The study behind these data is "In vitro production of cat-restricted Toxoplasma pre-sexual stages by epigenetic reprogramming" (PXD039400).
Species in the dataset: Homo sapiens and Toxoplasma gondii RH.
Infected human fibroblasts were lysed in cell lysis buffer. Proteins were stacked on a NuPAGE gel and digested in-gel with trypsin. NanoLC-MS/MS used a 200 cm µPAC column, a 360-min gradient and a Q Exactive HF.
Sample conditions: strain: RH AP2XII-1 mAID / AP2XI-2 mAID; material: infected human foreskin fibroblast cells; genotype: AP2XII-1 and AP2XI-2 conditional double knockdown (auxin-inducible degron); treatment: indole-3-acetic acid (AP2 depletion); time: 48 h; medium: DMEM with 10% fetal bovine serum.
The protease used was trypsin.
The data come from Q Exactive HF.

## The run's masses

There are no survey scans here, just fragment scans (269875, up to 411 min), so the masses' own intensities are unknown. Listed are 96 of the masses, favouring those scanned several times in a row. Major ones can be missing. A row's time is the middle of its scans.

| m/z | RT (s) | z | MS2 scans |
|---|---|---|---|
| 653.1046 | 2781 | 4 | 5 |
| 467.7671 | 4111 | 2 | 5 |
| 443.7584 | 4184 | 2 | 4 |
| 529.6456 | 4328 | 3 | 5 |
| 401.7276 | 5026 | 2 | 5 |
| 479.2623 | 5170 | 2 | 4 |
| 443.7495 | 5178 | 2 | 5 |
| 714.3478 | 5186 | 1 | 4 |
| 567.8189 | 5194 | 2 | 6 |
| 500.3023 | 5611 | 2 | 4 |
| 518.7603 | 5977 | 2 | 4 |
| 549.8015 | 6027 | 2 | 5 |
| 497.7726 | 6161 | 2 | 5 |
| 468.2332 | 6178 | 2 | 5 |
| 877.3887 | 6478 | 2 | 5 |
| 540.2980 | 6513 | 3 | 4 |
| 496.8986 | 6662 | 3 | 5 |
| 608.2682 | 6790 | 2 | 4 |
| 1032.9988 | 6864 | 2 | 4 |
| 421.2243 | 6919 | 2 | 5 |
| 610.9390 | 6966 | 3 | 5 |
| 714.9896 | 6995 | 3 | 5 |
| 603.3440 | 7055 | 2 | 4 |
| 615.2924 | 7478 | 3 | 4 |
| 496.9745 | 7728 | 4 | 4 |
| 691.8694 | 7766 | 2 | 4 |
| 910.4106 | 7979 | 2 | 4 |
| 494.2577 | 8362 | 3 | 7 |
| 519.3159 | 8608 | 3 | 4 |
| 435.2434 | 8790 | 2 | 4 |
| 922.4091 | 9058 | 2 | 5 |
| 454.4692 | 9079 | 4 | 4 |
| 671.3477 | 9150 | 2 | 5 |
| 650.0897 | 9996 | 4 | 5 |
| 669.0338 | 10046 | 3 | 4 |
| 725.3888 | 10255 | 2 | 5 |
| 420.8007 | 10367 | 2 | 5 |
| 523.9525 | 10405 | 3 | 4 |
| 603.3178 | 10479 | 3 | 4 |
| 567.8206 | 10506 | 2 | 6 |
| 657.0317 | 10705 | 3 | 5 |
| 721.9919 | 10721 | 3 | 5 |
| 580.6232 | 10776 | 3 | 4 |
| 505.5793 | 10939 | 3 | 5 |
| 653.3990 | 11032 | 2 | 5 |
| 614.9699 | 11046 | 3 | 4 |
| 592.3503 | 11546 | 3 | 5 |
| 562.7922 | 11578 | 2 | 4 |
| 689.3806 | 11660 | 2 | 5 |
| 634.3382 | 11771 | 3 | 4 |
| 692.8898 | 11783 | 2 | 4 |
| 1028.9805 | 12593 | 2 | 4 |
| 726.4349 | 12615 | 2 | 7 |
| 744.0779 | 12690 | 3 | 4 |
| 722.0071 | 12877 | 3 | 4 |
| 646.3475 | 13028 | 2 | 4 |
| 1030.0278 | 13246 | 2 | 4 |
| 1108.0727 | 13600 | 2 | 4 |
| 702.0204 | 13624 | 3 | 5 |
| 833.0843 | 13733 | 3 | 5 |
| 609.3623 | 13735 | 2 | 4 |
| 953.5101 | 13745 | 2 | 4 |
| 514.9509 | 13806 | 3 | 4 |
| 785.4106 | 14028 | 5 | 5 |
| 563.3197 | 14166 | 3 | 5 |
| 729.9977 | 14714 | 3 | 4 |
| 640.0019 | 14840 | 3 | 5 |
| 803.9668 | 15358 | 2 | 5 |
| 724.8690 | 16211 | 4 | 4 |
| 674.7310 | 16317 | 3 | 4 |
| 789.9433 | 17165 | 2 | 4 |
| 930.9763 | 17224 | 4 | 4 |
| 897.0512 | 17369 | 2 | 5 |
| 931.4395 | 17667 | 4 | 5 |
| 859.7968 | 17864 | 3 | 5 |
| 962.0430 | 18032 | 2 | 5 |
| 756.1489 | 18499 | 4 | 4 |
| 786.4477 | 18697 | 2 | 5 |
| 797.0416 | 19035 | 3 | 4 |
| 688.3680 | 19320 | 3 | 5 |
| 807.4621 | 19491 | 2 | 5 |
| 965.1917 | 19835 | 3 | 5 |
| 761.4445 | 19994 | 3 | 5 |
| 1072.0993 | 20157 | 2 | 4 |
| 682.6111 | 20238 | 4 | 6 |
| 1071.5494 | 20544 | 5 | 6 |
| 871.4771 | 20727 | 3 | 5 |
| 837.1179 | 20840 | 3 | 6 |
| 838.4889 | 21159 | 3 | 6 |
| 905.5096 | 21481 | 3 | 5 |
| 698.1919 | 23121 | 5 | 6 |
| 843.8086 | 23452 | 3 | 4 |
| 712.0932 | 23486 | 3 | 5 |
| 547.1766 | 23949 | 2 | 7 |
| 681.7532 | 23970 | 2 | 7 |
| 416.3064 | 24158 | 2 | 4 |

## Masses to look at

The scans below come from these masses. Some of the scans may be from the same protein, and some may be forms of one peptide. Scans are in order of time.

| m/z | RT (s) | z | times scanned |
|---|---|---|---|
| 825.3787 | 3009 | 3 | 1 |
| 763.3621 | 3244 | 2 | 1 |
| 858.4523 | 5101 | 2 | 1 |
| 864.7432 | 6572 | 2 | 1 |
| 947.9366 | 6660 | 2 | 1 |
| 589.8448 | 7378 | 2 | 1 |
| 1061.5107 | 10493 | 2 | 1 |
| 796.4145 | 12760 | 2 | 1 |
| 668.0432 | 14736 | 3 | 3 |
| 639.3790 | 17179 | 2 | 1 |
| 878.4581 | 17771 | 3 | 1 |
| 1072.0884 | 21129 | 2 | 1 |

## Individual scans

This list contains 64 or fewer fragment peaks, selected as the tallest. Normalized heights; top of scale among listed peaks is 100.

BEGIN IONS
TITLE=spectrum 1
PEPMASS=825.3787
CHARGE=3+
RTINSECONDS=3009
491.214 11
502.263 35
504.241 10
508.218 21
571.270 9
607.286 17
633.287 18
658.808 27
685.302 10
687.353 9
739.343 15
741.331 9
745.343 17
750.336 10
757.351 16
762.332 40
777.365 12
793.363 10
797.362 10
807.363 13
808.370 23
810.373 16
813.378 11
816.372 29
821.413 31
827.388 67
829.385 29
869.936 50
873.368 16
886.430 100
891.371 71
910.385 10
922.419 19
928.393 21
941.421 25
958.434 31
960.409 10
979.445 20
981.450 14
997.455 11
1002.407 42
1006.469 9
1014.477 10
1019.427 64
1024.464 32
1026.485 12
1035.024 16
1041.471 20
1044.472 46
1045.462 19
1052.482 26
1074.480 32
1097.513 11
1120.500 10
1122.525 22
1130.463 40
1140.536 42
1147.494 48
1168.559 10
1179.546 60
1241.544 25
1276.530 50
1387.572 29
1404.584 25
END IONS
Candidate: HSSSSLSAAPTAAGGM(ox)SAPTADPTER isolated at M+1
Match confidence: 60%
Other possibilities: anything else 40%
From: Tetratricopeptide repeat-containing protein (TGRH88_024060, A0A7J6KA65, Toxoplasma gondii), if the peptide is right
Peaks accounted for: 886.430 [y8]; 502.263 [y4]; 757.351 [b8]; 810.373 [b9-H2O]; 739.343 [b8-H2O]; 1026.485 [b11]; 1097.513 [b12]; 1168.559 [b13]

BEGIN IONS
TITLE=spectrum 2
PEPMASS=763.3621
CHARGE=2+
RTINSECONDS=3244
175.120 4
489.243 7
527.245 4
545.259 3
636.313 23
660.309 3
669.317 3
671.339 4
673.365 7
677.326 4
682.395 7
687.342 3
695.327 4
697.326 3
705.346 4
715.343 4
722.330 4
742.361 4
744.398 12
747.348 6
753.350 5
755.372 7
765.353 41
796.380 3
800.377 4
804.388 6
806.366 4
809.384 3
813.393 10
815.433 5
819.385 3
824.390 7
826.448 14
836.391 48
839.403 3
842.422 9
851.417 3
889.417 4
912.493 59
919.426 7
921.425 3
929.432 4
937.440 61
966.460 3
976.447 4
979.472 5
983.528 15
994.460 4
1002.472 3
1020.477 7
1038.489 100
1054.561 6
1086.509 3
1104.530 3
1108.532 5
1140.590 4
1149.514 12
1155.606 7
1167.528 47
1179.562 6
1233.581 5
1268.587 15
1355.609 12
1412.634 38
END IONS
Candidate: IGSTETTAEFANER
Match confidence: 99%
Other possibilities: none
From: Tetratricopeptide repeat-containing protein (TGRH88_024060, A0A7J6KA65, Toxoplasma gondii)
Peaks accounted for: 1038.489 [y9]; 937.440 [y8]; 836.391 [y7]; 1167.528 [y10]; 765.353 [y6]; 1412.634 [y13]; 636.313 [y5]; 1268.587 [y11]; 1149.514 [y10-H2O]; 1355.609 [y12]; 489.243 [y4]; 1020.477 [y9-H2O]; 919.426 [y8-H2O]; 747.348 [y6-H2O]; 175.120 [y1]

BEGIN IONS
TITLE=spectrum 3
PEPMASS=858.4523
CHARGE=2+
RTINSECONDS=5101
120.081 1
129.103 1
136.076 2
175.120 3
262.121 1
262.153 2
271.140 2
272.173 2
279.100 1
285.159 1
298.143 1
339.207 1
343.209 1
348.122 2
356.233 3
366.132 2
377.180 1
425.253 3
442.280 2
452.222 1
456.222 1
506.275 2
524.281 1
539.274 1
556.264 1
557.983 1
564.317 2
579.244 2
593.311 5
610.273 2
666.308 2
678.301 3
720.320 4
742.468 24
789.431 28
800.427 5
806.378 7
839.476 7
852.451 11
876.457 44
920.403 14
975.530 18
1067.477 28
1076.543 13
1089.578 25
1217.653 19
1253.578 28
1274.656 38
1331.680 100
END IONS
Candidate: GVGGIGGGANVSPVSYAPR isolated at M+1
Match confidence: 99%
Other possibilities: none
From: Tetratricopeptide repeat-containing protein (TGRH88_024060, A0A7J6KA65, Toxoplasma gondii)
Peaks accounted for: 1331.680 [y14]; 876.457 [y8]; 1274.656 [y13]; 789.431 [y7]; 1089.578 [y10]; 975.530 [y9]; 593.311 [y5]; 175.120 [y1]; 272.173 [y2]; 271.140 [b4]; 506.275 [y4]; 136.076 [immonium Y]; 285.159 [int. ANV]; 129.103 [a2]; 343.209 [y3]

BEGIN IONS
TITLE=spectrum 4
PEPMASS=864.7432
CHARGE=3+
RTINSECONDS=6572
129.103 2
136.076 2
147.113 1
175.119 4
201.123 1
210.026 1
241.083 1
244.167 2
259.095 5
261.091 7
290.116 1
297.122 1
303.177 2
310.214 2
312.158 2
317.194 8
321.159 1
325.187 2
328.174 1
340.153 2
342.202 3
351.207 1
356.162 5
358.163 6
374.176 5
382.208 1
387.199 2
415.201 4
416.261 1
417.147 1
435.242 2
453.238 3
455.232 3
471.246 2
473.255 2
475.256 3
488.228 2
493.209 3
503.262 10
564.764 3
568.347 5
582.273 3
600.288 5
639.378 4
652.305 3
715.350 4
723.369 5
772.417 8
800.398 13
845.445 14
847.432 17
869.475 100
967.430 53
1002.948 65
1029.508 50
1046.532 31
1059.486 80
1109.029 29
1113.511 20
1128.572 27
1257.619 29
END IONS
Candidate: EMLVLASSC(cam)SPSSLPC(cam)RPDADAAR isolated at M+2
Match confidence: 90%
Other possibilities: none
From: Tetratricopeptide repeat-containing protein (TGRH88_024060, A0A7J6KA65, Toxoplasma gondii)
Peaks accounted for: 1059.486 [y20²⁺]; 1002.948 [y19²⁺]; 967.430 [y18²⁺]; 1109.029 [y21²⁺]; 503.262 [y5]; 317.194 [y3]; 261.091 [b2]; 374.176 [b3]; 356.162 [b3-H2O]; 175.119 [y1]; 455.232 [b4-H2O]; 564.764 [y10²⁺]; 201.123 [int. SL]

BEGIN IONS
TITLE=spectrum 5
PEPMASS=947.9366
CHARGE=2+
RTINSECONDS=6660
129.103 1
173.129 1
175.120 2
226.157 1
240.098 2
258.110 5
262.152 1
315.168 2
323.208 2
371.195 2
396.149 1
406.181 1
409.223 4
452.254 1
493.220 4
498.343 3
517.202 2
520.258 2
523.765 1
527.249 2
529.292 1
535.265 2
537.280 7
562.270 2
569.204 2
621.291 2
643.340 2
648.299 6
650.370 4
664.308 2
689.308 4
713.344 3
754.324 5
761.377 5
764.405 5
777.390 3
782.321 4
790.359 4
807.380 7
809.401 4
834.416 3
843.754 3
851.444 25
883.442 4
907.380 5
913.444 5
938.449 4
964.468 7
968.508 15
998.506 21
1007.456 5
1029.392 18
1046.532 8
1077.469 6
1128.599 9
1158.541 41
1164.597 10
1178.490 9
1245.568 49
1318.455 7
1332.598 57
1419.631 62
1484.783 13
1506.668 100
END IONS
Candidate: STSLSSSSC(cam)FSNLQFSR
Match confidence: 99%
Other possibilities: none
From: Tetratricopeptide repeat-containing protein (TGRH88_024060, A0A7J6KA65, Toxoplasma gondii)
Peaks accounted for: 1506.668 [y13]; 1419.631 [y12]; 1332.598 [y11]; 1245.568 [y10]; 1158.541 [y9]; 851.444 [y7]; 998.506 [y8]; 537.280 [y4]; 258.110 [b3-H2O]; 764.405 [y6]; 409.223 [y3]; 650.370 [y5]; 834.416 [y7-NH3]; 175.120 [y1]; 520.258 [y4-NH3]; 315.168 [int. SNL]; 371.195 [b4-H2O]; 262.152 [y2]

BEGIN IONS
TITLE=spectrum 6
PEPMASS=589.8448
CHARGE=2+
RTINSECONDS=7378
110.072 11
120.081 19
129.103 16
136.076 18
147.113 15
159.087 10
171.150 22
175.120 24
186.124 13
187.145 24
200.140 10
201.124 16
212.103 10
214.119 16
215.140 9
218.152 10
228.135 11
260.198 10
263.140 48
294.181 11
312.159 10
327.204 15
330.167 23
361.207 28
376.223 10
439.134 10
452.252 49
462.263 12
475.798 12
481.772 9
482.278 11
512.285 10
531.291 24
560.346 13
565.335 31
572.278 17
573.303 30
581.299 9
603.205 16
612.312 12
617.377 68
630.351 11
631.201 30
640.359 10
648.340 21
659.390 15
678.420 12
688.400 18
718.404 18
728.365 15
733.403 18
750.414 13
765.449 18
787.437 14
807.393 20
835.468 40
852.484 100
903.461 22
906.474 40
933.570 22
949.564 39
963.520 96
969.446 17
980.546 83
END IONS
Candidate: VVQSSLLSFAK
Match confidence: 99%
Other possibilities: none
From: Tetratricopeptide repeat-containing protein (TGRH88_024060, A0A7J6KA65, Toxoplasma gondii)
Peaks accounted for: 852.484 [y8]; 963.520 [y9-NH3]; 980.546 [y9]; 452.252 [y4]; 565.335 [y5]; 171.150 [a2]; 120.081 [immonium F]; 765.449 [y7]; 129.103 [y1-H2O]; 201.124 [y2-NH3]; 327.204 [b3]; 147.113 [y1]; 678.420 [y6]; 482.278 [y9-H2O²⁺ 13C]; 200.140 [y2-H2O]; 218.152 [y2]; 481.772 [y9-H2O²⁺]

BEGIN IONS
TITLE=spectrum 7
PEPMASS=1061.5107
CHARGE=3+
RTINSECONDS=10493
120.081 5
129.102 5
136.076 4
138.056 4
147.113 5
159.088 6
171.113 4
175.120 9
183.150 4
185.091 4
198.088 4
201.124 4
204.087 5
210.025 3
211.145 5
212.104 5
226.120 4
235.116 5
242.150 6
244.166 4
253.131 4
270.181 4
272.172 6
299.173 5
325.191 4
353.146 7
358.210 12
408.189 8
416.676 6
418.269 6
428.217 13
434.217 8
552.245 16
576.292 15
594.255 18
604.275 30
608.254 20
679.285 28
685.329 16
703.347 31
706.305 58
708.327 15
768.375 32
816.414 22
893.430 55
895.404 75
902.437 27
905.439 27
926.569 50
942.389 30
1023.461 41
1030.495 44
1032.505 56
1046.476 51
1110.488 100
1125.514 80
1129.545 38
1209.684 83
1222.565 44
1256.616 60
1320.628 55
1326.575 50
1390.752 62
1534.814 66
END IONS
Candidate: ELAGGAGSSQLDGLPGFSGASPLSGAGASGAGGGM(ox)SK isolated at M+3
Match confidence: 90%
Other possibilities: none
From: Tetratricopeptide repeat-containing protein (TGRH88_024060, A0A7J6KA65, Toxoplasma gondii)
Peaks accounted for: 1110.488 [y14]; 1125.514 [b13-H2O]; 895.404 [y11]; 1256.616 [b14]; 1320.628 [y16]; 1023.461 [y13]; 768.375 [y19²⁺]; 902.437 [y12-CH4SO]; 552.245 [y6]; 428.217 [b5]; 242.150 [int. LAG]; 120.081 [immonium F]; 299.173 [int. LAGG]; 147.113 [y1]; 129.102 [y1-H2O]; 325.191 [int. GLPG]

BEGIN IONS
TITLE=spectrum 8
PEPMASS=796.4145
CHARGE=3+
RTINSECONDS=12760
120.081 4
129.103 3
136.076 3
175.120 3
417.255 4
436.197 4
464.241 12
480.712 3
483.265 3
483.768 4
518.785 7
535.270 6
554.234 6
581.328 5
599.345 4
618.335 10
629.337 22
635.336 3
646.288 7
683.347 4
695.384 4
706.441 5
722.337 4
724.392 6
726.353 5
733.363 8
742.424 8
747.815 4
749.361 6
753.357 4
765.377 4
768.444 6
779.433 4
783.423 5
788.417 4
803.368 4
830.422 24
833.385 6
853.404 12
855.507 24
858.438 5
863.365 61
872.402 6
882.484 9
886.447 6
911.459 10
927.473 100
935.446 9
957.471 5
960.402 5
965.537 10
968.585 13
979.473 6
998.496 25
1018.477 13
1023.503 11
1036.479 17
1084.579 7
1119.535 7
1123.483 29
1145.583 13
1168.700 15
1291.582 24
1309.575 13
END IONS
Candidate: TPVSLTPSVTATSFAPPDVAAMAR
Match confidence: 90%
Other possibilities: none
From: Tetratricopeptide repeat-containing protein (TGRH88_024060, A0A7J6KA65, Toxoplasma gondii)
Peaks accounted for: 927.473 [y9]; 998.496 [y10]; 830.422 [y8]; 1145.583 [y11]; 464.241 [y9²⁺]; 965.537 [b10-H2O]; 618.335 [y6]; 882.484 [b9]; 733.363 [y7]; 886.447 [y18-NH3²⁺]; 783.423 [b8]; 581.328 [b6-H2O]; 120.081 [immonium F]; 599.345 [b6]; 175.120 [y1]

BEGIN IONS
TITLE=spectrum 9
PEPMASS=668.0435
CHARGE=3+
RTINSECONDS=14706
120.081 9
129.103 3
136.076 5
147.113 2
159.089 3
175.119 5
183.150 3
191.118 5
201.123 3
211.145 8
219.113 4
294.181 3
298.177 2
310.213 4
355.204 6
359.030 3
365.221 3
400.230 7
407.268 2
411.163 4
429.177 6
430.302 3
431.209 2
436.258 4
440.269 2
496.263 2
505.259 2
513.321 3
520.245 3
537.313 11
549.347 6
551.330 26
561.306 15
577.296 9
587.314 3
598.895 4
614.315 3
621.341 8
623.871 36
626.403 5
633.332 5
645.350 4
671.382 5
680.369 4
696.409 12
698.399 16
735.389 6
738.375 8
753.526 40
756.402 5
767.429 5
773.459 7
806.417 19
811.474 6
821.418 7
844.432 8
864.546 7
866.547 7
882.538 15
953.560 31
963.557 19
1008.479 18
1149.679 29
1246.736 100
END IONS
Candidate: GSASGSPLVPPVAALFPVAHK
Match confidence: 90%
Other possibilities: none
From: Tetratricopeptide repeat-containing protein (TGRH88_024060, A0A7J6KA65, Toxoplasma gondii)
Peaks accounted for: 1246.736 [y12]; 623.871 [y12²⁺]; 953.560 [y9]; 1149.679 [y11]; 551.330 [y5]; 698.399 [y6]; 120.081 [immonium F]; 738.375 [b9-H2O]; 211.145 [int. PL]; 811.474 [y7]; 355.204 [y3]; 429.177 [b6-H2O]; 756.402 [b9]; 436.258 [int. PPVAA]; 310.213 [int. PLV]; 294.181 [int. VPP]; 183.150 [int. PL-CO]; 129.103 [y1-H2O]; 365.221 [int. PPVA]; 147.113 [y1]; 298.177 [int. SPL]; 407.268 [int. PLVP]

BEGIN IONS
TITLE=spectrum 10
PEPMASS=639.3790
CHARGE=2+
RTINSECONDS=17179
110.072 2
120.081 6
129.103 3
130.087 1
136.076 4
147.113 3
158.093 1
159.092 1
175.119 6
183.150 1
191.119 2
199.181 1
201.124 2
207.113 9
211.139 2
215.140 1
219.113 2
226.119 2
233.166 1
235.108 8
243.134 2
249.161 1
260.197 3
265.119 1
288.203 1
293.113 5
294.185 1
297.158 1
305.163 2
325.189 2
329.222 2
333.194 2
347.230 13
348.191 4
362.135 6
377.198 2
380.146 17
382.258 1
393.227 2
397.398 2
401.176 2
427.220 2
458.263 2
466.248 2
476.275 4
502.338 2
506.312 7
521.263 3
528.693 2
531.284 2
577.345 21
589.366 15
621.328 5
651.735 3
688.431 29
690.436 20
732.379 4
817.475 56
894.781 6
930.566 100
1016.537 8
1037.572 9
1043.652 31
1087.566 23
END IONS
Candidate: SFILEVSTLLR
Match confidence: 99%
Other possibilities: none
From: Tetratricopeptide repeat-containing protein (TGRH88_024060, A0A7J6KA65, Toxoplasma gondii)
Peaks accounted for: 930.566 [y8]; 817.475 [y7]; 1043.652 [y9]; 688.431 [y6]; 589.366 [y5]; 207.113 [a2]; 235.108 [b2]; 120.081 [immonium F]; 175.119 [y1]; 348.191 [b3]; 502.338 [y4]; 243.134 [int. LE]; 158.093 [y1-NH3]; 288.203 [y2]; 215.140 [int. TL]

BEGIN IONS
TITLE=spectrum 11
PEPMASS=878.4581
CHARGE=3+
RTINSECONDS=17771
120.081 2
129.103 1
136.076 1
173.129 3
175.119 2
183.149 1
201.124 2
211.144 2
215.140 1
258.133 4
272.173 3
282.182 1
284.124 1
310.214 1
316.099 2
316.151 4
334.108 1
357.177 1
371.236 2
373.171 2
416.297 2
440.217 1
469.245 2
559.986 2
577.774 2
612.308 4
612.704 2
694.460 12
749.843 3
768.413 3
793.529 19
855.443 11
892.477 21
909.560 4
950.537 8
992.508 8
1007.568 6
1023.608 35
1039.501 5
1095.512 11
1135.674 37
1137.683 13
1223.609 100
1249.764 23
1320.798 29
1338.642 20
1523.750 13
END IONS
Candidate: SLDAPLVSSLGAALDPSFSMEEIRK
Match confidence: 60%
Other possibilities: anything else 40%
From: Tetratricopeptide repeat-containing protein (TGRH88_024060, A0A7J6KA65, Toxoplasma gondii), if the peptide is right
Peaks accounted for: 1223.609 [y10]; 1338.642 [y11]; 316.151 [b3]; 612.308 [y10²⁺]; 173.129 [a2]; 201.124 [b2]; 120.081 [immonium F]; 416.297 [y3]; 284.124 [int. DAP]; 310.214 [int. PLV]; 129.103 [y1-H2O]; 282.182 [int. APL]

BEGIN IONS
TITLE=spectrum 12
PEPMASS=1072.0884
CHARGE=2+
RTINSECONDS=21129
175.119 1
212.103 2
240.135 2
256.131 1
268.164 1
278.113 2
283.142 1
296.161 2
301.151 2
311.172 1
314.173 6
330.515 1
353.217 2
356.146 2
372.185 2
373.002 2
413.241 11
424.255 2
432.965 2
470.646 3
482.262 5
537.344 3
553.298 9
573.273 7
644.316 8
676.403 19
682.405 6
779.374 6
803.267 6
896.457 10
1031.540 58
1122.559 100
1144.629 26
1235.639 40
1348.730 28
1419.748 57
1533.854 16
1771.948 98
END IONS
Candidate: AASAAPAAIALLPEWLTSAYR
Match confidence: 90%
Other possibilities: none
From: Tetratricopeptide repeat-containing protein (TGRH88_024060, A0A7J6KA65, Toxoplasma gondii)
Peaks accounted for: 1122.559 [y9]; 1771.948 [y16]; 1419.748 [y12]; 1235.639 [y10]; 1348.730 [y11]; 896.457 [y7]; 353.217 [int. PAAI]; 301.151 [b4]; 424.255 [int. PAAIA]; 240.135 [int. AAP]; 372.185 [b5]; 212.103 [b3-H2O]; 311.172 [int. AAPA]; 175.119 [y1]; 283.142 [b4-H2O]

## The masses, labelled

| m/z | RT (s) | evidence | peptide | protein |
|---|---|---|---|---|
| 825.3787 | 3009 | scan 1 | HSSSSLSAAPTAAGGM(ox)SAPTADPTER isolated at M+1 (uncertain) | Tetratricopeptide repeat-containing protein (A0A7J6KA65), if the peptide is right |
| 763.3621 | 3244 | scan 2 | IGSTETTAEFANER | Tetratricopeptide repeat-containing protein (A0A7J6KA65) |
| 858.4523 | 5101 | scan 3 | GVGGIGGGANVSPVSYAPR isolated at M+1 | Tetratricopeptide repeat-containing protein (A0A7J6KA65) |
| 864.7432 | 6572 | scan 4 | EMLVLASSC(cam)SPSSLPC(cam)RPDADAAR isolated at M+2 | Tetratricopeptide repeat-containing protein (A0A7J6KA65) |
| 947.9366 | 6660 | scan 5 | STSLSSSSC(cam)FSNLQFSR | Tetratricopeptide repeat-containing protein (A0A7J6KA65) |
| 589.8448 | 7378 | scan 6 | VVQSSLLSFAK | Tetratricopeptide repeat-containing protein (A0A7J6KA65) |
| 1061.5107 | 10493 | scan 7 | ELAGGAGSSQLDGLPGFSGASPLSGAGASGAGGGM(ox)SK isolated at M+3 | Tetratricopeptide repeat-containing protein (A0A7J6KA65) |
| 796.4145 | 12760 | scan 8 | TPVSLTPSVTATSFAPPDVAAMAR | Tetratricopeptide repeat-containing protein (A0A7J6KA65) |
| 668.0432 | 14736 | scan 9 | GSASGSPLVPPVAALFPVAHK | Tetratricopeptide repeat-containing protein (A0A7J6KA65) |
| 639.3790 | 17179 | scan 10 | SFILEVSTLLR | Tetratricopeptide repeat-containing protein (A0A7J6KA65) |
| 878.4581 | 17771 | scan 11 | SLDAPLVSSLGAALDPSFSMEEIRK (uncertain) | Tetratricopeptide repeat-containing protein (A0A7J6KA65), if the peptide is right |
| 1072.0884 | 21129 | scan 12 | AASAAPAAIALLPEWLTSAYR | Tetratricopeptide repeat-containing protein (A0A7J6KA65) |

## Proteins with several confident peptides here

- Scans 2, 3, 4, 5, 6, 7, 8, 9, 10 and 12: 10 peptides of Tetratricopeptide repeat-containing protein (TGRH88_024060, A0A7J6KA65, Toxoplasma gondii). These scans cover residues 1638-1654, 1942-1962, 2409-2445, 2471-2491, 2578-2601, 2719-2732, 3410-3428, 3709-3719, 3752-3762 and 3854-3877 of its 4975 residues. Scans 1 and 11 may belong here too.